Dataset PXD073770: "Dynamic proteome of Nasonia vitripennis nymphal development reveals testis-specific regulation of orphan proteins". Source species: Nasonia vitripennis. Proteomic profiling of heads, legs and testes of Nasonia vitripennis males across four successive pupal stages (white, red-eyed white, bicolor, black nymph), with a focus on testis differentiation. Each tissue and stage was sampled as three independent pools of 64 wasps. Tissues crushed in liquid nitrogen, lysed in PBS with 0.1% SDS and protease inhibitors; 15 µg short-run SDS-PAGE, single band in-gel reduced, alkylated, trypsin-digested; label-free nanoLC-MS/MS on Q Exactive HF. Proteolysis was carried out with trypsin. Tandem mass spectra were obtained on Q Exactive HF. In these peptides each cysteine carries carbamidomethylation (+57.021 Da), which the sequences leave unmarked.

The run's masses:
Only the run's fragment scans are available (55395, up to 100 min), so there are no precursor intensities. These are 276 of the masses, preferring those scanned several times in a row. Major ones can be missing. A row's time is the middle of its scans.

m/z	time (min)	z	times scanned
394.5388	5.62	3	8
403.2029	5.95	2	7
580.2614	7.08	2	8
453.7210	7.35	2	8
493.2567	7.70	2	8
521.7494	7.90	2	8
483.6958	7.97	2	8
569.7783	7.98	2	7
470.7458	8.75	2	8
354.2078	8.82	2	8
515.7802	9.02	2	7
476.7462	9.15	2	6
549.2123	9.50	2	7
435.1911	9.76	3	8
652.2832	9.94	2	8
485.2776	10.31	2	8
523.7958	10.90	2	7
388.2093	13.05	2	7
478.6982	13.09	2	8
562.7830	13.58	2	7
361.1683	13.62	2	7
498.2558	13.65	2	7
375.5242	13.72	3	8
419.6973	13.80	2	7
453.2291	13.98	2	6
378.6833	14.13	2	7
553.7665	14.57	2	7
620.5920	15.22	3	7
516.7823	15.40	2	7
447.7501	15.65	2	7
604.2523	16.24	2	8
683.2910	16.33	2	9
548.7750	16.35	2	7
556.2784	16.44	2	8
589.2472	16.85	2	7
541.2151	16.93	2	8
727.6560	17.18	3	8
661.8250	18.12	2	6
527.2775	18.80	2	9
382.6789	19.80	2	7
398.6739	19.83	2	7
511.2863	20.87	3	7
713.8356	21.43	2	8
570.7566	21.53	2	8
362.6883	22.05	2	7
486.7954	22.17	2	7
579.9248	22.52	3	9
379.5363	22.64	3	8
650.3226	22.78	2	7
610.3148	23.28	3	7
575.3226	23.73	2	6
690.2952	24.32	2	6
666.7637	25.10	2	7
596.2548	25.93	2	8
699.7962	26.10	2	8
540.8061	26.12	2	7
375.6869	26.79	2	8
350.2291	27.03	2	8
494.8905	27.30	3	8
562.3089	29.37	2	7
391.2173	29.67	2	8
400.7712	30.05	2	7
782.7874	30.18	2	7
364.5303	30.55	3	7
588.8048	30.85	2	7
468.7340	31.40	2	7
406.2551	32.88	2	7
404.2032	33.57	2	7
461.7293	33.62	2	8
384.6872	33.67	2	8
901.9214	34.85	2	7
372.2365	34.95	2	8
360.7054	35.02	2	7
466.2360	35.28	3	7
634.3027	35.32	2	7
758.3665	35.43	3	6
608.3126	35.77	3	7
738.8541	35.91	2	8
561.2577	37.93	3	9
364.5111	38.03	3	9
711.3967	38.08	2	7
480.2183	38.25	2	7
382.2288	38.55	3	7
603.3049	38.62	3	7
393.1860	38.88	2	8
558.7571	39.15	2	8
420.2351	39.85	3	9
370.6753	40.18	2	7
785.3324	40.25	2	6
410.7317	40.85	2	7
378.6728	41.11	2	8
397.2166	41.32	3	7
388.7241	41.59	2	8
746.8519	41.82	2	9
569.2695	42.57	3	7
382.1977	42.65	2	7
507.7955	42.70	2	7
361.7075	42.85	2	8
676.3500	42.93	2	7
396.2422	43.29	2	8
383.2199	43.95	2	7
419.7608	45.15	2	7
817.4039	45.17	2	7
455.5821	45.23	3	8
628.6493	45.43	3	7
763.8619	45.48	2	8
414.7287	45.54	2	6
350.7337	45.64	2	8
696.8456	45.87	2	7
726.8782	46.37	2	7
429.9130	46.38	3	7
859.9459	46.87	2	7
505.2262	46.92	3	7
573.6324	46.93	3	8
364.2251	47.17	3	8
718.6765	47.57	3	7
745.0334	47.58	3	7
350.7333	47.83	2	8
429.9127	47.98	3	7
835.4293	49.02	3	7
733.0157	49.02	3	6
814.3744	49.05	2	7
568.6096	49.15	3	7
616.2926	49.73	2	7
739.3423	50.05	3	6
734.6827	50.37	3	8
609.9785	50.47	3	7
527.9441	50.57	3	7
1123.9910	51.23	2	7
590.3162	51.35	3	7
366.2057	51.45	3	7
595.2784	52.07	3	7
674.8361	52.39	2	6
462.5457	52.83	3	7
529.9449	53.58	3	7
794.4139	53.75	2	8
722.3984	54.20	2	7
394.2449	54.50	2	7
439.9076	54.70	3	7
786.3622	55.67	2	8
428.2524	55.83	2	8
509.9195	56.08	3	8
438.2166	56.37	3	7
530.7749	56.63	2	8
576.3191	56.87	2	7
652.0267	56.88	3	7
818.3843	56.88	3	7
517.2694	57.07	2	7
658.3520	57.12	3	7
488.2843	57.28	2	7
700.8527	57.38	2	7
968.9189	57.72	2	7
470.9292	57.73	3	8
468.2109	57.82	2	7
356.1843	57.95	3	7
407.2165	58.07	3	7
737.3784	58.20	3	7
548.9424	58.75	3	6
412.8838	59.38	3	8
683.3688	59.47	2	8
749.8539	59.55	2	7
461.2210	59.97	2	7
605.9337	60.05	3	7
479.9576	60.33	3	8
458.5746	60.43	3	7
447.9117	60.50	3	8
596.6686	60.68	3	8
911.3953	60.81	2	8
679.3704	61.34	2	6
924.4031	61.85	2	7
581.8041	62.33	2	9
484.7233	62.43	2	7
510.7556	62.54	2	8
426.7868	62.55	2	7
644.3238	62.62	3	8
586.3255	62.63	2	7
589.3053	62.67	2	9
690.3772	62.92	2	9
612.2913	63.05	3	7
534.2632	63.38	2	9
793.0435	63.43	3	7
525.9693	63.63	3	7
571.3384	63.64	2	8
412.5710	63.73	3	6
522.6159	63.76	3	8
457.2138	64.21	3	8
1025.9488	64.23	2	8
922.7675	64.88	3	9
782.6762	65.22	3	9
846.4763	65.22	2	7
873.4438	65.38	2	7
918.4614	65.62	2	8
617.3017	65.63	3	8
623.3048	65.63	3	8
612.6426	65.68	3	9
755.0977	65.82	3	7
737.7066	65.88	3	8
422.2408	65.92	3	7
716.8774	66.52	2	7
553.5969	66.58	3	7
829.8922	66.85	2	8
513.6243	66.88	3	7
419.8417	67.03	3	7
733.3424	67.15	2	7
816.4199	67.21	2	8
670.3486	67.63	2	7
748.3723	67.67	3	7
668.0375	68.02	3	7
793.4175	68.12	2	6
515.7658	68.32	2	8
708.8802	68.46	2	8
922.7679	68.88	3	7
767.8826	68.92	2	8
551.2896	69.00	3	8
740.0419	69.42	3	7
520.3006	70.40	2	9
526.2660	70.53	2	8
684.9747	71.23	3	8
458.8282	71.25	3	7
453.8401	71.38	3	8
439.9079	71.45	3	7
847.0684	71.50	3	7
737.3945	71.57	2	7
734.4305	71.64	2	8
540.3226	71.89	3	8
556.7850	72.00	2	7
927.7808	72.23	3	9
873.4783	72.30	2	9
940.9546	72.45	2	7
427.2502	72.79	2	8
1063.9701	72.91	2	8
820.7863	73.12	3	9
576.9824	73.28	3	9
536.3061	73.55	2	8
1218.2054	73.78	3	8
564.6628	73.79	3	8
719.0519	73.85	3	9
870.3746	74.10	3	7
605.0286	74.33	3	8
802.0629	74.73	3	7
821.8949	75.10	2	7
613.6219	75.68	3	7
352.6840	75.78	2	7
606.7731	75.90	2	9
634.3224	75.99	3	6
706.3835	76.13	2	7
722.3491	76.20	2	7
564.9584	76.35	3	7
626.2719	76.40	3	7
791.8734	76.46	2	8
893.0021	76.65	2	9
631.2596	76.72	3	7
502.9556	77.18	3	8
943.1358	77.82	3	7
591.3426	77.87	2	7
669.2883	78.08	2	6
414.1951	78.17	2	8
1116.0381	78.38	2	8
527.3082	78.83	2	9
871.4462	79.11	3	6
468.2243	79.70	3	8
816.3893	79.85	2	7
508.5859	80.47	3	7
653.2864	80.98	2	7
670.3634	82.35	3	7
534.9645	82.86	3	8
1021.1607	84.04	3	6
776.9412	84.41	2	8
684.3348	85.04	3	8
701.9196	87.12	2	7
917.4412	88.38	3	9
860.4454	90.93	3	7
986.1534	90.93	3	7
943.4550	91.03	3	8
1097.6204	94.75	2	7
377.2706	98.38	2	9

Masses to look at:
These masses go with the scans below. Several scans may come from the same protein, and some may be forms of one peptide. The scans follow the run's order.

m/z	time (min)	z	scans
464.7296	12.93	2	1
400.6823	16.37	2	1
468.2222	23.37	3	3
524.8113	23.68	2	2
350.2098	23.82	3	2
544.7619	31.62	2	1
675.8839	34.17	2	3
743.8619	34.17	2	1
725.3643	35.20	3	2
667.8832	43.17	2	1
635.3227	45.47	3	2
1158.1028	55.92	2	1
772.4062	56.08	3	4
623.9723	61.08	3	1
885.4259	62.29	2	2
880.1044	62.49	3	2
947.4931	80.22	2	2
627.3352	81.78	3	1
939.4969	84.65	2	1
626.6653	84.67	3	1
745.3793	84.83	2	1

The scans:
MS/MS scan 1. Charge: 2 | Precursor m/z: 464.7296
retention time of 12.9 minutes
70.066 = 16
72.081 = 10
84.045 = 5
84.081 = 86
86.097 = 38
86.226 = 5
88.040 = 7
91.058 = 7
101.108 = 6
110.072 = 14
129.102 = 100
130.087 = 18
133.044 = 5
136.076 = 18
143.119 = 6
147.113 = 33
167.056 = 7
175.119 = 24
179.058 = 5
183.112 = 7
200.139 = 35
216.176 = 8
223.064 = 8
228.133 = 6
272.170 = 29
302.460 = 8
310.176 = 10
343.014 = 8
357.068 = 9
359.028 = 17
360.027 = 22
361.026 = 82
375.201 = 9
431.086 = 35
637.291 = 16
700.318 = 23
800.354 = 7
Ion assignments: 147.113 [y1 +K], 375.201 [y4 +NGG], 637.291 [y6 +FD], 800.354 [y7 +Y], 129.102 [y1-H2O], 130.087 [y1-NH3], 101.108 [a1], 84.081 [imm K-NH3], 88.040 [imm D], 136.076 [imm Y]
Top candidate: KYFDNGGK (high)
Source protein: NADP-dependent oxidoreductase domain-containing protein (100116032, A0A7M7G397)

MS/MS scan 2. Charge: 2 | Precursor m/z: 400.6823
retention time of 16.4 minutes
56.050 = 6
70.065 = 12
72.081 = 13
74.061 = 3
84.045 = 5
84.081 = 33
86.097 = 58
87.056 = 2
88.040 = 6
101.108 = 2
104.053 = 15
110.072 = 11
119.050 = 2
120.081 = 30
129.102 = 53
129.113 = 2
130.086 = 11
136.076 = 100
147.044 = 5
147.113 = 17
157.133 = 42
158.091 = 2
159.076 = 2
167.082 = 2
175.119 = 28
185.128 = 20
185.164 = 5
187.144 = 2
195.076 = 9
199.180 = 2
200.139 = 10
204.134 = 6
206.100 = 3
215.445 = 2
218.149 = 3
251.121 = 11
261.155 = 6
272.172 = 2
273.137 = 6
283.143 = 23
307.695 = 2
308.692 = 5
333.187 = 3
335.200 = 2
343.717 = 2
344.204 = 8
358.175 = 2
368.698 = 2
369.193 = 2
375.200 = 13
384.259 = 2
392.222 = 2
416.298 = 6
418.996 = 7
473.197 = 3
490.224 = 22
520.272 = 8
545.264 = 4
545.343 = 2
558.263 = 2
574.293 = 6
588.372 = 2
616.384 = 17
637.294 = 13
Relative to scan 1, the neutral mass is about 128.09 Da lighter. The peaks in common include scan 1's y1, y4 and y6.
Ion assignments: 147.113 [y1 +K], 204.134 [y2 +G], 261.155 [y3 +G], 375.200 [y4 +N], 490.224 [y5 +D], 637.294 [y6 +F], 129.102 [y1-H2O], 130.086 [y1-NH3], 358.175 [y4-NH3], 473.197 [y5-NH3], 283.143 [a2], 84.081 [imm K-NH3], 87.056 [imm N], 88.040 [imm D], 101.108 [imm K], 120.081 [imm F], 136.076 [imm Y]
Top candidate: YFDNGGK (very high)
Source protein: NADP-dependent oxidoreductase domain-containing protein (100116032, A0A7M7G397)

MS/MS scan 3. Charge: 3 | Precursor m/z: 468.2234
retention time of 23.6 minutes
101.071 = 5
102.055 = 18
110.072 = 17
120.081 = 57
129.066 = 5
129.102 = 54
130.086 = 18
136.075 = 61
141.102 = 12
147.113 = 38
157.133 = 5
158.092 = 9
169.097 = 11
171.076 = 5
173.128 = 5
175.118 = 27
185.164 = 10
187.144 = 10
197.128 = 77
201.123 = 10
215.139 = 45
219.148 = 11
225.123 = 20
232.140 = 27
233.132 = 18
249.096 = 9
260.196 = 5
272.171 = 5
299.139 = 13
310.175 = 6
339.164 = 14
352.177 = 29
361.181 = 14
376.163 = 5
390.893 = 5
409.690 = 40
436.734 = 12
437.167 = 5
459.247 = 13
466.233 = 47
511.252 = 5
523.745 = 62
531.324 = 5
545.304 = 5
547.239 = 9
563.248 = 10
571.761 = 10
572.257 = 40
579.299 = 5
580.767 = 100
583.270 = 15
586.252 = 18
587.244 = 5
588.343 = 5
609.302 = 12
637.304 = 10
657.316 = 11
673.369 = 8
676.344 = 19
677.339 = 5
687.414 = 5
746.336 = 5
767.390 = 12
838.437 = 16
Ion assignments: 175.118 [y1 +R], 232.140 [y2 +G], 361.181 [y3 +E], 352.177 [y6++ +RGE], 409.690 [y7++ +D], 466.233 [y8++ +L], 523.745 [y9++ +D], 580.767 [y10++ +N], 637.304 [y11++ +L], 158.092 [y1-NH3], 571.761 [y10-H2O++], 572.257 [y10-NH3++], 225.123 [b2-H2O], 339.164 [b3-H2O], 102.055 [a1], 215.139 [a2]
Top candidate: ELNDLDRGEEGR (very high)
Source protein: NADP-dependent oxidoreductase domain-containing protein (100116032, A0A7M7G397)

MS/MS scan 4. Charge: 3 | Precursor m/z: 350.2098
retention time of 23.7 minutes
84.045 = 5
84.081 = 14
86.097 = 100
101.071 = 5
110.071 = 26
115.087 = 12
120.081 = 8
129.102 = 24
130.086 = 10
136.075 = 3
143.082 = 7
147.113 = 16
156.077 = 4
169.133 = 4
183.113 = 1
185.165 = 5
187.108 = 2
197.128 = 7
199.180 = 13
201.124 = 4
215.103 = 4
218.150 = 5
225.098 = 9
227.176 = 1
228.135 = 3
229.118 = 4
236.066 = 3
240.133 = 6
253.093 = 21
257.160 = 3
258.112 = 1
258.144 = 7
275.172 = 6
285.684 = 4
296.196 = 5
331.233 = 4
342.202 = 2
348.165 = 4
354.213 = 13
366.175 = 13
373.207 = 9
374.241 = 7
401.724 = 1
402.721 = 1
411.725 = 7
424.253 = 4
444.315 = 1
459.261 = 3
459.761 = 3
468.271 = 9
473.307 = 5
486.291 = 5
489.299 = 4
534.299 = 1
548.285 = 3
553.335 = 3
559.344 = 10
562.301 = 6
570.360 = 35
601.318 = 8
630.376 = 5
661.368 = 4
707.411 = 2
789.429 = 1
Ion assignments: 147.113 [y1 +K], 275.172 [y2 +Q], 374.241 [y3 +V], 473.307 [y4 +V], 570.360 [y5 +P], 285.684 [y5++], 707.411 [y6 +H], 354.213 [y6++], 411.725 [y7++ +D], 468.271 [y8++ +L], 227.176 [b2 +LL], 342.202 [b3 +D], 240.133 [b4++ +H], 129.102 [y1-H2O], 130.086 [y1-NH3], 257.160 [y2-H2O], 258.144 [y2-NH3], 553.335 [y5-NH3], 402.721 [y7-H2O++], 459.261 [y8-H2O++], 459.761 [y8-NH3++], 199.180 [a2], 169.133 [internal PV-CO], 197.128 [internal PV], 201.124 [internal LD-CO], 225.098 [internal DH-CO], 228.135 [internal VQ], 229.118 [internal LD], 253.093 [internal DH], 296.196 [internal PVV], 366.175 [internal LDH], 424.253 [internal PVVQ], 84.045 [imm Q-NH3], 84.081 [imm K-NH3], 86.097 [imm L/I], 101.071 [imm Q], 110.071 [imm H]
Top candidate: LLDHPVVQK (very high)
Source protein: NADP-dependent oxidoreductase domain-containing protein (100116032, A0A7M7G397)

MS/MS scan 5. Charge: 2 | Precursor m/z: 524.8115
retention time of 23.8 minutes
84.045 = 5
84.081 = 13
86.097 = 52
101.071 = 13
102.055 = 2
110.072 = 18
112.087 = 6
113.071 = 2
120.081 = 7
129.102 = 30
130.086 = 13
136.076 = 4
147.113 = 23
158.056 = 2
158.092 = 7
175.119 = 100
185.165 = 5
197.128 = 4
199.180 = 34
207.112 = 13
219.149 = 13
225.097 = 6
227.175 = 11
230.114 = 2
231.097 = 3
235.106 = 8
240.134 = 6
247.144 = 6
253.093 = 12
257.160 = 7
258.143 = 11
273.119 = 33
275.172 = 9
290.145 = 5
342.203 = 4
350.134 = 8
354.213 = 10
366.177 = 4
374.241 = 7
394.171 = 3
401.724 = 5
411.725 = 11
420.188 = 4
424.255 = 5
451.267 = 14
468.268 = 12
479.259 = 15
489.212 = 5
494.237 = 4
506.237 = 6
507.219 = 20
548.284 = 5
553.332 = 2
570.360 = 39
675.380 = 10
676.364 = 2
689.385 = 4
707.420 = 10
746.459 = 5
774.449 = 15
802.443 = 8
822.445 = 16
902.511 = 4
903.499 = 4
The same neutral mass as scan 4, in a different charge state and at about the same time. Shared peaks include scan 4's y1, y2, y3, y5, y6, y6++, y7++ and y8++.
Ion assignments: 147.113 [y1 +K], 275.172 [y2 +Q], 374.241 [y3 +V], 570.360 [y5 +PV], 707.420 [y6 +H], 354.213 [y6++], 822.445 [y7 +D], 411.725 [y7++], 468.268 [y8++ +L], 227.175 [b2 +LL], 342.203 [b3 +D], 479.259 [b4 +H], 240.134 [b4++], 675.380 [b6 +PV], 774.449 [b7 +V], 902.511 [b8 +Q], 129.102 [y1-H2O], 130.086 [y1-NH3], 257.160 [y2-H2O], 258.143 [y2-NH3], 553.332 [y5-NH3], 199.180 [a2], 451.267 [a4], 746.459 [a7], 197.128 [internal PV], 225.097 [internal DH-CO], 253.093 [internal DH], 366.177 [internal LDH], 424.255 [internal PVVQ], 84.045 [imm Q-NH3], 84.081 [imm K-NH3], 86.097 [imm L/I], 101.071 [imm Q], 110.072 [imm H]
Top candidate: LLDHPVVQK (very high)
Source protein: NADP-dependent oxidoreductase domain-containing protein (100116032, A0A7M7G397)

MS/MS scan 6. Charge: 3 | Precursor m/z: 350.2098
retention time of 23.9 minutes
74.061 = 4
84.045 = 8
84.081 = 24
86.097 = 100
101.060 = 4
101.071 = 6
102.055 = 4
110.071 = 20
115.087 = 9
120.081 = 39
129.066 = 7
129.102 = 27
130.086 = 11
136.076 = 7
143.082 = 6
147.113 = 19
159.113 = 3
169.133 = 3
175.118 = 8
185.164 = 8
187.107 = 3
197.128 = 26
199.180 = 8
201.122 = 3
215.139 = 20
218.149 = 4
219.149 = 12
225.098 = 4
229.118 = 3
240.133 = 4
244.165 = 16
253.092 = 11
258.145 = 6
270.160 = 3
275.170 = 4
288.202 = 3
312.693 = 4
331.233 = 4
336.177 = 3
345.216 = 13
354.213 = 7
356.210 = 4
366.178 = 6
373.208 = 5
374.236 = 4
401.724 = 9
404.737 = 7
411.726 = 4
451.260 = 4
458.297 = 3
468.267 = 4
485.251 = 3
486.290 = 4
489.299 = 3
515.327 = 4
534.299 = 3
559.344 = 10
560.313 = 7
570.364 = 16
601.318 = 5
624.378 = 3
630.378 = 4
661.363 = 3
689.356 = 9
Same precursor as scan 4 and at about the same time. Shared peaks include that scan's b4++, y1, y2, y3, y5, y6++, y7++ and y8++.
Ion assignments: 147.113 [y1 +K], 74.061 [y1++], 275.170 [y2 +Q], 374.236 [y3 +V], 570.364 [y5 +PV], 354.213 [y6++ +H], 411.726 [y7++ +D], 468.267 [y8++ +L], 240.133 [b4++], 129.102 [y1-H2O], 130.086 [y1-NH3], 258.145 [y2-NH3], 199.180 [a2], 366.178 [internal LDH], 84.045 [imm Q-NH3], 84.081 [imm K-NH3], 86.097 [imm L/I], 101.071 [imm Q], 110.071 [imm H]
Top candidate: LLDHPVVQK (very high)
Source protein: NADP-dependent oxidoreductase domain-containing protein (100116032, A0A7M7G397)

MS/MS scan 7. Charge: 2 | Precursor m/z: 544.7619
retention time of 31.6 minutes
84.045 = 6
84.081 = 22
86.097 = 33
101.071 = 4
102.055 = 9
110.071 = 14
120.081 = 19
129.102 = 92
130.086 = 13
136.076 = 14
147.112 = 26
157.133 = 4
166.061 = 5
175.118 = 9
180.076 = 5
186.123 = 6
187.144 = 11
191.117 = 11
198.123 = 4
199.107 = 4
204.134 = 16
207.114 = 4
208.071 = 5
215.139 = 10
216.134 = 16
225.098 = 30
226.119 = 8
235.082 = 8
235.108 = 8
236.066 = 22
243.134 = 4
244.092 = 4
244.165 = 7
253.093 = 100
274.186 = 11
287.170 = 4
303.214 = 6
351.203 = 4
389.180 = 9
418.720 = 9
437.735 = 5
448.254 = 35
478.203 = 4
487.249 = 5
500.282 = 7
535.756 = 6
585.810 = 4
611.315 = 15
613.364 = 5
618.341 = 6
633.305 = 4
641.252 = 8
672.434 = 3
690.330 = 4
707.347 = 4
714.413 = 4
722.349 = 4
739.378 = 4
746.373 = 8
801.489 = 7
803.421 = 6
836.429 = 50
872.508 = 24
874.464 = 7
Ion assignments: 147.112 [y1 +K], 204.134 [y2 +G], 351.203 [y3 +F], 448.254 [y4 +P], 611.315 [y5 +Y], 739.378 [y6 +Q], 836.429 [y7 +P], 418.720 [y7++], 487.249 [y8++ +H], 253.093 [b2 +DH], 478.203 [b4 +PQ], 129.102 [y1-H2O], 130.086 [y1-NH3], 186.123 [y2-H2O], 722.349 [y6-NH3], 235.082 [b2-H2O], 225.098 [a2], 535.756 [precursor-H2O++], 198.123 [internal PQ-CO], 226.119 [internal PQ], 389.180 [internal PQY], 633.305 [internal PQYPF], 84.045 [imm Q-NH3], 84.081 [imm K-NH3], 101.071 [imm Q], 110.071 [imm H], 120.081 [imm F], 136.076 [imm Y]
Top candidate: DHPQYPFGK (very high)
Source protein: NADP-dependent oxidoreductase domain-containing protein (100116032, A0A7M7G397)

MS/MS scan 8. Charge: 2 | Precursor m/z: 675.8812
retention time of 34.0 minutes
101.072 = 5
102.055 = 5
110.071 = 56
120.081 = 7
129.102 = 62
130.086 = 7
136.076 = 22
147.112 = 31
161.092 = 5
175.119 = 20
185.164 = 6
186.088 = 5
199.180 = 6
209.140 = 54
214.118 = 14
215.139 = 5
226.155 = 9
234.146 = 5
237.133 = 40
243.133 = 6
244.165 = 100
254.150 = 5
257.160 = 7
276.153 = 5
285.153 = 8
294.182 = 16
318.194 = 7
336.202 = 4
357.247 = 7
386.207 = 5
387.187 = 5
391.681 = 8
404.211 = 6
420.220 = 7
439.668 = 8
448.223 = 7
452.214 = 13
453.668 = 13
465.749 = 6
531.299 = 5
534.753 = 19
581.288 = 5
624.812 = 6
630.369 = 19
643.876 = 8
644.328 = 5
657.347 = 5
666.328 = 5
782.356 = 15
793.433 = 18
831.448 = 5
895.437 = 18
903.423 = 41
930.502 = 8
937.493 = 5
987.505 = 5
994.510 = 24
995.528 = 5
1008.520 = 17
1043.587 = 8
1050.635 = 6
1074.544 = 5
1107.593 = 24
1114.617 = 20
Ion assignments: 147.112 [y1 +K], 244.165 [y2 +P], 357.247 [y3 +I], 1114.617 [y10], 237.133 [b2 +HV], 336.202 [b3 +V], 782.356 [b7], 391.681 [b7++], 895.437 [b8 +I], 448.223 [b8++], 994.510 [b9 +V], 1107.593 [b10 +I], 129.102 [y1-H2O], 130.086 [y1-NH3], 226.155 [y2-H2O], 318.194 [b3-H2O], 831.448 [b8-CH4SO], 1043.587 [b10-CH4SO], 209.140 [a2], 643.876 [precursor-CH4SO++], 101.072 [imm Q], 110.071 [imm H]
Top candidate: HVVQNGM(+15.99)IVIPK (very high)
Source protein: NADP-dependent oxidoreductase domain-containing protein (100116032, A0A7M7G397)

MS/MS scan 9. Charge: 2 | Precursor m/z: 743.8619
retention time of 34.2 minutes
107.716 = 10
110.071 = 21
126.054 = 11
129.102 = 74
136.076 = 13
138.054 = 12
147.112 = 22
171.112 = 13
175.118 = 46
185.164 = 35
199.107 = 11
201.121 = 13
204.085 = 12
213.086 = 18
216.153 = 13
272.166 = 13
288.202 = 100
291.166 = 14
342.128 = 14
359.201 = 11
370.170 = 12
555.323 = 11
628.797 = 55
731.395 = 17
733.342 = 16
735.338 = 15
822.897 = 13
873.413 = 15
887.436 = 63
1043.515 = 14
Ion assignments: no ion series assigned
Top candidate: no peptide assigned

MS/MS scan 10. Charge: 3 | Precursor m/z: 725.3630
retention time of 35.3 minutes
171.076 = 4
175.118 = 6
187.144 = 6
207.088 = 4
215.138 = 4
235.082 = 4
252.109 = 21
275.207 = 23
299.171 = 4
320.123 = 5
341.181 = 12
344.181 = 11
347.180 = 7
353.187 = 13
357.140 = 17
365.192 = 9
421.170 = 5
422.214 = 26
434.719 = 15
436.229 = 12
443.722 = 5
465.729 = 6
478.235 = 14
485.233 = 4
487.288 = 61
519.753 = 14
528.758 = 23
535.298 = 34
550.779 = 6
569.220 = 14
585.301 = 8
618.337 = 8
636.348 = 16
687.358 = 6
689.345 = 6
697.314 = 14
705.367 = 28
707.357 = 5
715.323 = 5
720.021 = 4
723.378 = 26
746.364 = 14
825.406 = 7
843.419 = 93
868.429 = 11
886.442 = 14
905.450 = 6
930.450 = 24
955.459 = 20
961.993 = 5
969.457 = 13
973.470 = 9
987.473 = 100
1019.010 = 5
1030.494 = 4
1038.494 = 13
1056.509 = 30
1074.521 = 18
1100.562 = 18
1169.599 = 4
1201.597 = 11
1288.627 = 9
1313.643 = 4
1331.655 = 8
Ion assignments: 275.207 [y2 +KK], 487.288 [y4 +PD], 689.345 [y6 +SD], 746.364 [y7 +G], 843.419 [y8 +P], 422.214 [y8++], 930.450 [y9 +S], 465.729 [y9++], 987.473 [y10 +G], 1100.562 [y11 +L], 550.779 [y11++], 1201.597 [y12 +T], 1288.627 [y13 +S], 905.450 [y18++], 961.993 [y19++ +I], 1019.010 [y20++ +N], 252.109 [b2 +HN], 365.192 [b3 +I], 436.229 [b4 +A], 535.298 [b5 +V], 636.348 [b6 +T], 723.378 [b7 +S], 886.442 [b8 +Y], 443.722 [b8++], 973.470 [b9 +S], 1074.521 [b10 +T], 1331.655 [b13 +LGS], 825.406 [y8-H2O], 969.457 [y10-H2O], 485.233 [y10-H2O++], 235.082 [b2-NH3], 347.180 [b3-H2O], 618.337 [b6-H2O], 705.367 [b7-H2O], 353.187 [b7-H2O++], 868.429 [b8-H2O], 434.719 [b8-H2O++], 955.459 [b9-H2O], 478.235 [b9-H2O++], 1056.509 [b10-H2O], 528.758 [b10-H2O++], 1169.599 [b11-H2O], 585.301 [b11-H2O++], 1313.643 [b13-H2O], 187.144 [internal TL-CO], 215.138 [internal TL], 299.171 [internal NIA], 341.181 [internal PDK], 357.140 [internal PGSD], 569.220 [internal PGSDPD]
Top candidate: HNIAVTSYSTLGSPGSDPDKK (very high)
Source protein: NADP-dependent oxidoreductase domain-containing protein (100116032, A0A7M7G397)

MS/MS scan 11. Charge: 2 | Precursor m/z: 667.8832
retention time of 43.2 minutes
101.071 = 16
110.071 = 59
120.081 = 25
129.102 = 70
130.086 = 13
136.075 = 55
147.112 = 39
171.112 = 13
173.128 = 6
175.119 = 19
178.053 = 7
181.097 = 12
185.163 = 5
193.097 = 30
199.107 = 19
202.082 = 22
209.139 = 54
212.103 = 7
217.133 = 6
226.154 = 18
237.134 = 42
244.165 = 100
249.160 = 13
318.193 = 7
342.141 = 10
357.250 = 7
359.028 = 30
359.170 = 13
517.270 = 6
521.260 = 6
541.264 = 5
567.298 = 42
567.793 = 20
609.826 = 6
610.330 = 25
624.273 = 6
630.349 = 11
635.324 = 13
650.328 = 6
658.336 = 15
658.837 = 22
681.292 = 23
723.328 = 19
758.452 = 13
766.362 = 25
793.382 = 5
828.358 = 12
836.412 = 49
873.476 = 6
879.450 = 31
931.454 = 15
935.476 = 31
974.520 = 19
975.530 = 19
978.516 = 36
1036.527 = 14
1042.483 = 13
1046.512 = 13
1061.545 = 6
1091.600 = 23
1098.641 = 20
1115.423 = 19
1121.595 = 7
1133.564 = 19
Compared with scan 8, this peptide measures about 16.00 Da lighter. Recurring here: scan 8's b2, y1, y2 and y3. Moved by the same mass: that scan's b7 to 766.362, b8 to 879.450, b9 to 978.516, b10 to 1091.600.
Ion assignments: 147.112 [y1 +K], 244.165 [y2 +P], 357.250 [y3 +I], 237.134 [b2 +HV], 635.324 [b6], 766.362 [b7 +M], 879.450 [b8 +I], 978.516 [b9 +V], 1091.600 [b10 +I], 129.102 [y1-H2O], 130.086 [y1-NH3], 226.154 [y2-H2O], 318.193 [b3-H2O], 209.139 [a2], 101.071 [imm Q], 110.071 [imm H]
Top candidate: HVVQNGMIVIPK (very high)
Source protein: NADP-dependent oxidoreductase domain-containing protein (100116032, A0A7M7G397)
Likely co-fragmented peptide: SNPTVINEEGFK, charge 2, m/z 667.83; its peaks: 202.082 [b2], 723.328 [y6], 836.412 [y7], 935.476 [y8], 1036.527 [y9]

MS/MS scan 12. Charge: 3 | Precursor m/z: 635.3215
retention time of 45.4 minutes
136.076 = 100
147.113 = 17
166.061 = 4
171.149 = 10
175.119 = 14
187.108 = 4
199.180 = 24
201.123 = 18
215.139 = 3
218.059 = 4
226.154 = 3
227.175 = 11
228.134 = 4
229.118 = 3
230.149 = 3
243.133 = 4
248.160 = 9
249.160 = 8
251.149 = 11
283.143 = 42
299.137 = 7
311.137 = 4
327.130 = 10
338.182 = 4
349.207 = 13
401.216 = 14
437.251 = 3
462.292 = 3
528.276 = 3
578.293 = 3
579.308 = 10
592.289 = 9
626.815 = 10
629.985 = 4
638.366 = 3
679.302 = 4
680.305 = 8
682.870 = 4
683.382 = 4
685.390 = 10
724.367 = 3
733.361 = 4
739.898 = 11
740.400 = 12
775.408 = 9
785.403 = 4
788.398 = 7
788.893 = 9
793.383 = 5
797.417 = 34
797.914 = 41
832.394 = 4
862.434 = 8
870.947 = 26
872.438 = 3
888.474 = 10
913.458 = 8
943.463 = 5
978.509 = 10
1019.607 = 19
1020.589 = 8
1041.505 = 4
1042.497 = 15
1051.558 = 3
Ion assignments: 147.113 [y1 +K], 248.160 [y2 +T], 349.207 [y3 +T], 462.292 [y4 +I], 682.870 [y12++], 739.898 [y13++ +N], 797.417 [y14++ +D], 870.947 [y15++ +F], 311.137 [b2 +YF], 230.149 [y2-H2O], 788.398 [y14-H2O++], 788.893 [y14-NH3++], 862.434 [y15-NH3++], 283.143 [a2], 201.123 [internal DL-CO], 215.139 [internal IT], 229.118 [internal DL], 136.076 [imm Y], 740.400 [y13++ isotope], 797.914 [y14++ isotope]
Top candidate: YFDNGGKREDLFITTK (very high)
Source protein: NADP-dependent oxidoreductase domain-containing protein (100116032, A0A7M7G397)

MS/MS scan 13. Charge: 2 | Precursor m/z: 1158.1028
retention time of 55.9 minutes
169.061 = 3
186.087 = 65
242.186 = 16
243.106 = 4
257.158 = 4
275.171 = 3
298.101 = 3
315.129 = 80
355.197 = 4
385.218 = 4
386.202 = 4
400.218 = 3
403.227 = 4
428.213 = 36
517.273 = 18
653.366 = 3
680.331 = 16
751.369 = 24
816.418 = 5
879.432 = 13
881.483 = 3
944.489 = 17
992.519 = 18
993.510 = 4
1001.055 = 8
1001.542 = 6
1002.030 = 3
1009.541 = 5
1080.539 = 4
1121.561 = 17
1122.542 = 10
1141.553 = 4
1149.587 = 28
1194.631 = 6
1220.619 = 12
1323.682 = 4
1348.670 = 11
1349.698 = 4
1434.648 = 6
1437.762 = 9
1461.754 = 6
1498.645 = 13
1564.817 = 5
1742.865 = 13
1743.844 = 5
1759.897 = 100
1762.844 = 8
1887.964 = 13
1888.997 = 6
Ion assignments: 275.171 [y2 +QK], 403.227 [y3 +Q], 517.273 [y4 +N], 680.331 [y5 +Y], 751.369 [y6 +A], 879.432 [y7 +Q], 992.519 [y8 +L], 1121.561 [y9 +E], 1220.619 [y10 +V], 1348.670 [y11 +Q], 1461.754 [y12 +L], 1759.897 [y15 +PSN], 1887.964 [y16 +K], 944.489 [y16++], 1001.055 [y17++ +I], 186.087 [b2 +NA], 315.129 [b3 +E], 428.213 [b4 +I], 653.366 [b6 +KP], 1194.631 [b11], 1323.682 [b12 +E], 1564.817 [b14 +LQ], 257.158 [y2-H2O], 385.218 [y3-H2O], 386.202 [y3-NH3], 1742.865 [y15-NH3], 169.061 [b2-NH3], 298.101 [b3-NH3], 400.218 [a4], 1149.587 [precursor-NH3++], 242.186 [internal IK], 243.106 [internal NQ]
Top candidate: NAEIKPSNLQVELQAYNQQK (very high)
Source protein: NADP-dependent oxidoreductase domain-containing protein (100116032, A0A7M7G397)

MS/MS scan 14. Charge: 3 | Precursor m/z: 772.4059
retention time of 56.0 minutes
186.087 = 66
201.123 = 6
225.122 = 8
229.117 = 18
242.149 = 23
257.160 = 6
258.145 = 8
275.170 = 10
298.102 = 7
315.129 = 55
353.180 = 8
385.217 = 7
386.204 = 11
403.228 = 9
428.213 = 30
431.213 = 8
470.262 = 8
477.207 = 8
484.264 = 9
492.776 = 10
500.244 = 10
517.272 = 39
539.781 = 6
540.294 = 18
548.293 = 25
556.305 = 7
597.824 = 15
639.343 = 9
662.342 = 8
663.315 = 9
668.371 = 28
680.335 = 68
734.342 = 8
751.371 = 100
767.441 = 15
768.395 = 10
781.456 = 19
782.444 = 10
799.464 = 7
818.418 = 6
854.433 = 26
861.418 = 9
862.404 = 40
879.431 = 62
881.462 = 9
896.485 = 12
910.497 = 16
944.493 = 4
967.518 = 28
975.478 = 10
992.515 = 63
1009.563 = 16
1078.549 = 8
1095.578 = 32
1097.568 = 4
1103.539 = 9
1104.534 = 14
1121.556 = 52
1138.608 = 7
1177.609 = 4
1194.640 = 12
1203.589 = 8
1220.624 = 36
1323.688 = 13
The same neutral mass as scan 13, at another charge and at about the same time. The peaks in common include that scan's y4, y5, y6, y7, y8, y9, y10 and y16++.
Ion assignments: 275.170 [y2 +QK], 403.228 [y3 +Q], 517.272 [y4 +N], 680.335 [y5 +Y], 751.371 [y6 +A], 879.431 [y7 +Q], 992.515 [y8 +L], 1121.556 [y9 +E], 1220.624 [y10 +V], 944.493 [y16++], 186.087 [b2 +NA], 315.129 [b3 +E], 428.213 [b4 +I], 556.305 [b5 +K], 854.433 [b8 +PSN], 967.518 [b9 +L], 484.264 [b9++], 1095.578 [b10 +Q], 548.293 [b10++], 1194.640 [b11 +V], 597.824 [b11++], 1323.688 [b12 +E], 662.342 [b12++], 257.160 [y2-H2O], 258.145 [y2-NH3], 385.217 [y3-H2O], 386.204 [y3-NH3], 500.244 [y4-NH3], 663.315 [y5-NH3], 734.342 [y6-NH3], 862.404 [y7-NH3], 975.478 [y8-NH3], 1103.539 [y9-H2O], 1104.534 [y9-NH3], 1203.589 [y10-NH3], 298.102 [b3-NH3], 1078.549 [b10-NH3], 539.781 [b10-NH3++], 1177.609 [b11-NH3], 201.123 [internal VE-CO], 229.117 [internal VE], 242.149 [internal LQ], 470.262 [internal LQVE], 477.207 [internal QAYN], 639.343 [internal PSNLQV]
Top candidate: NAEIKPSNLQVELQAYNQQK (very high)
Source protein: NADP-dependent oxidoreductase domain-containing protein (100116032, A0A7M7G397)

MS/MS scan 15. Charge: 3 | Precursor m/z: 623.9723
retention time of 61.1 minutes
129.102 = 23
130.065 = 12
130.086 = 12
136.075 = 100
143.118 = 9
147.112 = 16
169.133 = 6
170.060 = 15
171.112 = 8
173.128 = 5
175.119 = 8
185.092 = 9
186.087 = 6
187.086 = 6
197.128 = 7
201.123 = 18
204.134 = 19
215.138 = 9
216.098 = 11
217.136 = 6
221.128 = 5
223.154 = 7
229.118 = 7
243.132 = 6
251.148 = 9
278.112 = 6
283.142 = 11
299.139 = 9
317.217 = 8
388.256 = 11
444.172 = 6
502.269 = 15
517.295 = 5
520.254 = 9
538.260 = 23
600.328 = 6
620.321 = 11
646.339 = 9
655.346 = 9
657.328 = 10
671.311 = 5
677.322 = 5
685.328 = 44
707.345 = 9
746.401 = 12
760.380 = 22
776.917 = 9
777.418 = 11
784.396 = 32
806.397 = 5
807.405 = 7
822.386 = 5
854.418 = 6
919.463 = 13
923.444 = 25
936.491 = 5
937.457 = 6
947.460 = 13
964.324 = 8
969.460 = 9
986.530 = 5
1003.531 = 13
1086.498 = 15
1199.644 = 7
Ion assignments: 147.112 [y1 +K], 204.134 [y2 +G], 317.217 [y3 +I], 388.256 [y4 +A], 517.295 [y5 +E], 646.339 [y6 +E], 760.380 [y7 +N], 923.444 [y8 +Y], 1086.498 [y9 +Y], 251.148 [b2 +HI], 538.260 [b5 +DTA], 685.328 [b6 +F], 784.396 [b7 +V], 947.460 [b8 +Y], 129.102 [y1-H2O], 130.086 [y1-NH3], 520.254 [b5-H2O], 223.154 [a2], 919.463 [a8], 143.118 [internal IG-CO], 171.112 [internal IG], 201.123 [internal ID-CO], 229.118 [internal ID], 278.112 [internal YN], 444.172 [internal NEEA], 136.075 [imm Y]
Top candidate: HIDTAFVYYNEEAIGK (very high)
Source protein: NADP-dependent oxidoreductase domain-containing protein (100116032, A0A7M7G397)

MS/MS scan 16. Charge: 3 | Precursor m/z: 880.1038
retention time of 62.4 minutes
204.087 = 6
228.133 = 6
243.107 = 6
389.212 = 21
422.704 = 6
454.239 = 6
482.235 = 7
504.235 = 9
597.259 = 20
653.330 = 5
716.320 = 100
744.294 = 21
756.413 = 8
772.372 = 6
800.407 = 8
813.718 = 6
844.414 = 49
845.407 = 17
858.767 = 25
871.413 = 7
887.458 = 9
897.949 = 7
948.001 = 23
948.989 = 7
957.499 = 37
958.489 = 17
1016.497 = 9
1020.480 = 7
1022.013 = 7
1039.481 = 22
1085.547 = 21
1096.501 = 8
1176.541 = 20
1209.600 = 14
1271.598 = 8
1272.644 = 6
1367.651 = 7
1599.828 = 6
Ion assignments: 389.212 [y3 +VDR], 504.235 [y4 +D], 716.320 [y6 +PD], 844.414 [y7 +K], 422.704 [y7++], 957.499 [y8 +I], 1085.547 [y9 +Q], 1599.828 [y14], 800.407 [y14++], 948.001 [y17++ +PVV], 482.235 [b5], 597.259 [b6 +D], 744.294 [b7 +M(+15.99)], 1039.481 [b10 +PVV], 1096.501 [b11 +G], 1209.600 [b12 +L], 1367.651 [b14 +GT], 897.949 [b17++ +WQI], 454.239 [a5], 858.767 [precursor-CH4SO+++], 228.133 [internal GLG]
Top candidate: LSSGHDM(+15.99)PVVGLGTWQIKPDDVDR (very high)
Source protein: NADP-dependent oxidoreductase domain-containing protein (100116032, A0A7M7G397)

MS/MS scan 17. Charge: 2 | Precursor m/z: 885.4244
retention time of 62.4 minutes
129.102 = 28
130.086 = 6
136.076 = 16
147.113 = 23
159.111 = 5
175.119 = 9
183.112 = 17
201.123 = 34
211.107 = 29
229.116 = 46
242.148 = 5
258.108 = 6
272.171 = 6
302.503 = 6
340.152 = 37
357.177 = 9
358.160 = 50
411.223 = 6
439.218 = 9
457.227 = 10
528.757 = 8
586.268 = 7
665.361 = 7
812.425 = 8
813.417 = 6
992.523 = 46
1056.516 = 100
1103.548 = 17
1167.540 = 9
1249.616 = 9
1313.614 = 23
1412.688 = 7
Ion assignments: 147.113 [y1 +K], 665.361 [y6], 812.425 [y7 +F], 1056.516 [y9 +PM(+15.99)], 528.757 [y9++], 1313.614 [y11 +EQ], 1412.688 [y12 +V], 229.116 [b2 +EV], 358.160 [b3 +E], 457.227 [b4 +V], 586.268 [b5 +E], 129.102 [y1-H2O], 130.086 [y1-NH3], 1167.540 [y10-NH3], 1249.616 [y11-CH4SO], 211.107 [b2-H2O], 340.152 [b3-H2O], 439.218 [b4-H2O], 201.123 [a2], 258.108 [internal EQ], 357.177 [internal VEQ], 136.076 [imm Y]
Top candidate: EVEVEQPM(+15.99)FGANYIK (very high)
Source protein: GRAM domain-containing protein (A0A7M7G6K5)

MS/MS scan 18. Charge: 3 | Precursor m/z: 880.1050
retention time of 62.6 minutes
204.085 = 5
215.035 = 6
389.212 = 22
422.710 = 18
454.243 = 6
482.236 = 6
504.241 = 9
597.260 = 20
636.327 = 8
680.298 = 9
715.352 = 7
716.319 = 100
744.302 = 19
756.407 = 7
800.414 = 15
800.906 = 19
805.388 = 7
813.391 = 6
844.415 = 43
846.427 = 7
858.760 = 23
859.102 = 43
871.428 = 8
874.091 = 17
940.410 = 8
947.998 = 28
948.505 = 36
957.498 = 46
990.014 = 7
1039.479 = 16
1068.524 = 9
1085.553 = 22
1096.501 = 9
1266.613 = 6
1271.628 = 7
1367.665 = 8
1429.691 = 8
The same precursor as scan 16 and at about the same time. Shared peaks include scan 16's y4, y6, y7, y7++, y8, y9, y14++ and y17++.
Ion assignments: 389.212 [y3 +VDR], 504.241 [y4 +D], 716.319 [y6 +PD], 844.415 [y7 +K], 422.710 [y7++], 957.498 [y8 +I], 1085.553 [y9 +Q], 1271.628 [y10 +W], 636.327 [y10++], 1429.691 [y12 +GT], 715.352 [y12++], 800.414 [y14++ +GL], 947.998 [y17++ +PVV], 813.391 [y22+++], 482.236 [b5], 597.260 [b6 +D], 744.302 [b7 +M(+15.99)], 940.410 [b9 +PV], 1039.479 [b10 +V], 1096.501 [b11 +G], 1266.613 [b13 +LG], 1367.665 [b14 +T], 1068.524 [y9-NH3], 680.298 [b7-CH4SO], 858.760 [precursor-CH4SO+++], 874.091 [precursor-H2O+++], 859.102 [precursor-CH4SO+++ isotope], 948.505 [y17++ isotope]
Top candidate: LSSGHDM(+15.99)PVVGLGTWQIKPDDVDR (very high)
Source protein: NADP-dependent oxidoreductase domain-containing protein (100116032, A0A7M7G397)

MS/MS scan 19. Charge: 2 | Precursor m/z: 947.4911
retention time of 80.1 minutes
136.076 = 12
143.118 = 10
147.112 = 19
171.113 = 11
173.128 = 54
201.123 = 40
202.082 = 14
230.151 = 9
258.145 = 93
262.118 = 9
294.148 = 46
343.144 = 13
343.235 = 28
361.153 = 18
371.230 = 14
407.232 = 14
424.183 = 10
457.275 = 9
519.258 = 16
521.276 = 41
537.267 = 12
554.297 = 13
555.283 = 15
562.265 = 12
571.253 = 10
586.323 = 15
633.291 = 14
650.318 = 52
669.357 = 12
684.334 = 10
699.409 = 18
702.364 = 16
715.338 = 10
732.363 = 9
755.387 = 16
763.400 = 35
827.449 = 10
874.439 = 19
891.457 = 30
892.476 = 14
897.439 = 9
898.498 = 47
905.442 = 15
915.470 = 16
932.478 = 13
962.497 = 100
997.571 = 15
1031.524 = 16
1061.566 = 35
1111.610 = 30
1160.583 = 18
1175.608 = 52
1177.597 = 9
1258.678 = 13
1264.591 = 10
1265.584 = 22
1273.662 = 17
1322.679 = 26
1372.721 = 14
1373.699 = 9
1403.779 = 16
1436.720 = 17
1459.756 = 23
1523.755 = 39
Ion assignments: 147.112 [y1 +K], 294.148 [y2 +M(+15.99)], 407.232 [y3 +I], 521.276 [y4 +N], 650.318 [y5 +E], 763.400 [y6 +I], 891.457 [y7 +Q], 962.497 [y8 +A], 1061.566 [y9 +V], 1175.608 [y10 +N], 1322.679 [y11 +F], 1436.720 [y12 +N], 1523.755 [y13 +S], 201.123 [b2 +SI], 258.145 [b3 +G], 371.230 [b4 +L], 932.478 [b9], 1373.699 [b13], 457.275 [y4-CH4SO], 586.323 [y5-CH4SO], 633.291 [y5-NH3], 874.439 [y7-NH3], 898.498 [y8-CH4SO], 997.571 [y9-CH4SO], 1111.610 [y10-CH4SO], 1258.678 [y11-CH4SO], 1372.721 [y12-CH4SO], 1459.756 [y13-CH4SO], 554.297 [b6-H2O], 173.128 [a2], 230.151 [a3], 343.235 [a4], 143.118 [internal IG-CO], 171.113 [internal IG], 202.082 [internal SN], 262.118 [internal NF]
Top candidate: SIGLSNFNVAQIENIM(+15.99)K (very high)
Source protein: NADP-dependent oxidoreductase domain-containing protein (100116032, A0A7M7G397)

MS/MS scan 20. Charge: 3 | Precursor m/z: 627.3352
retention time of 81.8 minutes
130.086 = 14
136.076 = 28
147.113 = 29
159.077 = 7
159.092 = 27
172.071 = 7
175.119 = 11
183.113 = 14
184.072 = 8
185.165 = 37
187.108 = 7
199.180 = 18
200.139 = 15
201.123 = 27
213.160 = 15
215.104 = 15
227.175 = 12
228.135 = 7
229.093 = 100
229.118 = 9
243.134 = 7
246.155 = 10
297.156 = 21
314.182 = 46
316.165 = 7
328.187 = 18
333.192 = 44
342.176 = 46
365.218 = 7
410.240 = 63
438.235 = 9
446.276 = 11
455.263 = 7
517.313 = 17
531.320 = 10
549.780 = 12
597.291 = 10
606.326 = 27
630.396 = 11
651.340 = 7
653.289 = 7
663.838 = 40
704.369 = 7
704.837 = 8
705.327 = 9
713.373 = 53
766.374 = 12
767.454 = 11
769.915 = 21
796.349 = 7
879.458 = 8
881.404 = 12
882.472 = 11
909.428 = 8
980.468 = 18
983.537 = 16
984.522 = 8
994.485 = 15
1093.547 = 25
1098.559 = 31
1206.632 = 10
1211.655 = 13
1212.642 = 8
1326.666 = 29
Ion assignments: 147.113 [y1 +K], 333.192 [y2 +W], 446.276 [y3 +I], 517.313 [y4 +A], 630.396 [y5 +L], 767.454 [y6 +H], 882.472 [y7 +D], 983.537 [y8 +T], 1098.559 [y9 +D], 549.780 [y9++], 1211.655 [y10 +L], 606.326 [y10++], 1326.666 [y11 +D], 663.838 [y11++], 713.373 [y12++ +V], 769.915 [y13++ +I], 229.093 [b3 +GGN], 342.176 [b4 +L], 455.263 [b5 +I], 130.086 [y1-NH3], 316.165 [y2-NH3], 704.369 [y12-H2O++], 438.235 [b5-NH3], 651.340 [b7-H2O], 879.458 [b9-H2O], 314.182 [a4], 172.071 [internal GN], 185.165 [internal IV-CO], 187.108 [internal VD-CO], 199.180 [internal LI-CO], 200.139 [internal NL-CO], 201.123 [internal DL-CO], 213.160 [internal IV], 215.104 [internal VD], 227.175 [internal LI], 228.135 [internal NL], 229.118 [internal DL], 328.187 [internal IVD], 159.092 [imm W]
Top candidate: GGNLIVDLDTDHLAIWK (very high)
Source protein: NADP-dependent oxidoreductase domain-containing protein (100116032, A0A7M7G397)

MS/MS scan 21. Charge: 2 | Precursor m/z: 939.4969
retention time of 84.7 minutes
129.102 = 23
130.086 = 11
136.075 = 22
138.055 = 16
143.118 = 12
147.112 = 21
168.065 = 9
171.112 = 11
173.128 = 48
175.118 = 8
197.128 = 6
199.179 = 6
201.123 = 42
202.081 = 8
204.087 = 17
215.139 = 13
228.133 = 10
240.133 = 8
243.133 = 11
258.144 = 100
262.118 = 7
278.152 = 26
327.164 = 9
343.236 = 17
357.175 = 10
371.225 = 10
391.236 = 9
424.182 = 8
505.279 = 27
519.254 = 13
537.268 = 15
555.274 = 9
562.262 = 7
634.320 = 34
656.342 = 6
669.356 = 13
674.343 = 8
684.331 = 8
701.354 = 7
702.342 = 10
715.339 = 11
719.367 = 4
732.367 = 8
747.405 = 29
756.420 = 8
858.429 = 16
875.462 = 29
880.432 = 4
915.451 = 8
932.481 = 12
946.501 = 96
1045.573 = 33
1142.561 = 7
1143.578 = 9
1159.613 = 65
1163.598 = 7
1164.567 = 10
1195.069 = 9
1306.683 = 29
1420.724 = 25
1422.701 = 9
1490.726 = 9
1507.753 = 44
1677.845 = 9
Against scan 19, the neutral mass is about 15.99 Da lighter. Shared peaks include scan 19's b2, b3, b4, b9 and y1. Shifted by that mass: scan 19's y2 to 278.152, y3 to 391.236, y4 to 505.279, y5 to 634.320, y6 to 747.405.
Ion assignments: 147.112 [y1 +K], 278.152 [y2 +M], 391.236 [y3 +I], 505.279 [y4 +N], 634.320 [y5 +E], 747.405 [y6 +I], 875.462 [y7 +Q], 946.501 [y8 +A], 1045.573 [y9 +V], 1159.613 [y10 +N], 1306.683 [y11 +F], 1420.724 [y12 +N], 1507.753 [y13 +S], 1677.845 [y15 +GL], 201.123 [b2 +SI], 258.144 [b3 +G], 371.225 [b4 +L], 719.367 [b7 +SNF], 932.481 [b9 +NV], 129.102 [y1-H2O], 130.086 [y1-NH3], 858.429 [y7-NH3], 1490.726 [y13-NH3], 240.133 [b3-H2O], 555.274 [b6-NH3], 701.354 [b7-H2O], 702.342 [b7-NH3], 915.451 [b9-NH3], 173.128 [a2], 343.236 [a4], 143.118 [internal IG-CO], 171.112 [internal IG], 202.081 [internal SN], 215.139 [internal IE-CO], 228.133 [internal NI], 243.133 [internal IE], 262.118 [internal NF], 357.175 [internal IEN]
Top candidate: SIGLSNFNVAQIENIMK (very high)
Source protein: NADP-dependent oxidoreductase domain-containing protein (100116032, A0A7M7G397)

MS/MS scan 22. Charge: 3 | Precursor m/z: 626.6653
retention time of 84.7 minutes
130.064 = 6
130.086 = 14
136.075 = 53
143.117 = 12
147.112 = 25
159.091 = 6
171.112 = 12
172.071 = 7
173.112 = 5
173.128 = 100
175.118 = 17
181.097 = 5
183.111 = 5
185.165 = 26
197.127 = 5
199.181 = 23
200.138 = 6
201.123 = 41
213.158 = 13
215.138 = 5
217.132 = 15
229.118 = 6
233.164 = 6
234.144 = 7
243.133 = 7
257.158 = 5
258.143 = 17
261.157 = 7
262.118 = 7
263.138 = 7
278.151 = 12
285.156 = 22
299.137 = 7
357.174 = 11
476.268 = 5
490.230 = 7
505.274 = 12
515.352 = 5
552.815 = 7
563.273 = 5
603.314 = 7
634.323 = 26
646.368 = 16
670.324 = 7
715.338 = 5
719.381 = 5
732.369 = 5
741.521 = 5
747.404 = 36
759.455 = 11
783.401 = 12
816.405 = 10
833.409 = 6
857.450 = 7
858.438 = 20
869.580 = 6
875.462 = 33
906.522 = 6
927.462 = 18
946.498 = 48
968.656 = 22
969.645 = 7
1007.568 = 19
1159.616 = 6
Same neutral mass as scan 21, in a different charge state and at about the same time. The peaks in common include that scan's y1, y2, y4, y5, y6, y7, y8 and y10.
Ion assignments: 147.112 [y1 +K], 278.151 [y2 +M], 505.274 [y4 +NI], 634.323 [y5 +E], 747.404 [y6 +I], 875.462 [y7 +Q], 946.498 [y8 +A], 1159.616 [y10 +NV], 201.123 [b2 +SI], 258.143 [b3 +G], 719.381 [b7], 833.409 [b8 +N], 130.086 [y1-NH3], 857.450 [y7-H2O], 858.438 [y7-NH3], 183.111 [b2-H2O], 173.128 [a2], 143.117 [internal IG-CO], 171.112 [internal IG], 215.138 [internal IE-CO], 243.133 [internal IE], 262.118 [internal NF], 285.156 [internal NVA], 357.174 [internal IEN]
Top candidate: SIGLSNFNVAQIENIMK (very high)
Source protein: NADP-dependent oxidoreductase domain-containing protein (100116032, A0A7M7G397)

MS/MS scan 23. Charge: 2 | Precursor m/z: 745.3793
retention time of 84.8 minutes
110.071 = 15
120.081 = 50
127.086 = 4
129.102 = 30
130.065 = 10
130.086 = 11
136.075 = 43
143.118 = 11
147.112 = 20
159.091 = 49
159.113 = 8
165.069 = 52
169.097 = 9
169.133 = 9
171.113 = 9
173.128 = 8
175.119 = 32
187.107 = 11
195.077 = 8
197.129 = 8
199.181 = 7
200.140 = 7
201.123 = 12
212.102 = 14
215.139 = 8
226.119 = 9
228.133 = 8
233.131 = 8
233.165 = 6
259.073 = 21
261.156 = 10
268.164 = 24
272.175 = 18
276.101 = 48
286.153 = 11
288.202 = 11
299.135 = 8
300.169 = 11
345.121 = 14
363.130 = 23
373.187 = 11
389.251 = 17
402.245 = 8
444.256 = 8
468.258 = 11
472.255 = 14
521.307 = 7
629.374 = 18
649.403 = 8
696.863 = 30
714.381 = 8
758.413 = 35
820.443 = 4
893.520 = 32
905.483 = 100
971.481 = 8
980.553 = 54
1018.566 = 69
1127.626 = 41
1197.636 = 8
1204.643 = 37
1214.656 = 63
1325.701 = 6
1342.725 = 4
Ion assignments: 175.119 [y1 +R], 288.202 [y2 +L], 389.251 [y3 +T], 649.403 [y5 +FI], 893.520 [y7 +FP], 980.553 [y8 +S], 1127.626 [y9 +F], 1214.656 [y10 +S], 1342.725 [y11 +Q], 276.101 [b2 +M(+15.99)Q], 363.130 [b3 +S], 1197.636 [y10-NH3], 1325.701 [y11-NH3], 212.102 [b2-CH4SO], 259.073 [b2-NH3], 299.135 [b3-CH4SO], 345.121 [b3-H2O], 120.081 [imm F]
Top candidate: M(+15.99)QSFSFPFITLR (very high)
Source protein: GRAM domain-containing protein (A0A7M7G6K5)

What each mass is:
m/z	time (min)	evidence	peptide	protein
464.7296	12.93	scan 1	KYFDNGGK	NADP-dependent oxidoreductase domain-containing protein (A0A7M7G397)
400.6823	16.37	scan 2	YFDNGGK	NADP-dependent oxidoreductase domain-containing protein (A0A7M7G397)
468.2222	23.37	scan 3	ELNDLDRGEEGR	NADP-dependent oxidoreductase domain-containing protein (A0A7M7G397)
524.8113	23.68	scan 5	LLDHPVVQK	NADP-dependent oxidoreductase domain-containing protein (A0A7M7G397)
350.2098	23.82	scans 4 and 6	LLDHPVVQK	NADP-dependent oxidoreductase domain-containing protein (A0A7M7G397)
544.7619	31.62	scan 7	DHPQYPFGK	NADP-dependent oxidoreductase domain-containing protein (A0A7M7G397)
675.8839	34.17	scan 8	HVVQNGM(+15.99)IVIPK	NADP-dependent oxidoreductase domain-containing protein (A0A7M7G397)
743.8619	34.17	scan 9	unknown	-
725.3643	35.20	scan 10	HNIAVTSYSTLGSPGSDPDKK	NADP-dependent oxidoreductase domain-containing protein (A0A7M7G397)
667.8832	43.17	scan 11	HVVQNGMIVIPK	NADP-dependent oxidoreductase domain-containing protein (A0A7M7G397)
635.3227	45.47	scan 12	YFDNGGKREDLFITTK	NADP-dependent oxidoreductase domain-containing protein (A0A7M7G397)
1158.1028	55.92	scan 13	NAEIKPSNLQVELQAYNQQK	NADP-dependent oxidoreductase domain-containing protein (A0A7M7G397)
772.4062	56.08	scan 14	NAEIKPSNLQVELQAYNQQK	NADP-dependent oxidoreductase domain-containing protein (A0A7M7G397)
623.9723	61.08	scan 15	HIDTAFVYYNEEAIGK	NADP-dependent oxidoreductase domain-containing protein (A0A7M7G397)
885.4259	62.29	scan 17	EVEVEQPM(+15.99)FGANYIK	GRAM domain-containing protein (A0A7M7G6K5)
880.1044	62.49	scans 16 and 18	LSSGHDM(+15.99)PVVGLGTWQIKPDDVDR	NADP-dependent oxidoreductase domain-containing protein (A0A7M7G397)
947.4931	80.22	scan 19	SIGLSNFNVAQIENIM(+15.99)K	NADP-dependent oxidoreductase domain-containing protein (A0A7M7G397)
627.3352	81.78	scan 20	GGNLIVDLDTDHLAIWK	NADP-dependent oxidoreductase domain-containing protein (A0A7M7G397)
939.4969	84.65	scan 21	SIGLSNFNVAQIENIMK	NADP-dependent oxidoreductase domain-containing protein (A0A7M7G397)
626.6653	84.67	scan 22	SIGLSNFNVAQIENIMK	NADP-dependent oxidoreductase domain-containing protein (A0A7M7G397)
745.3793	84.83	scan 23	M(+15.99)QSFSFPFITLR	GRAM domain-containing protein (A0A7M7G6K5)

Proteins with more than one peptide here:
- Scans 1, 2, 3, 4, 5, 6, 7, 8, 10, 11, 12, 13, 14, 15, 16, 18, 19, 20, 21 and 22: 13 peptides of NADP-dependent oxidoreductase domain-containing protein (100116032, A0A7M7G397). These scans cover residues 33-56, 68-83, 87-103, 155-171, 184-220, 229-249, 259-267, 283-294, 319-330 and 342-350 of its 352 residues.
- Scans 17 and 23: 2 peptides of GRAM domain-containing protein (A0A7M7G6K5). These scans cover residues 65-91 of its 296 residues.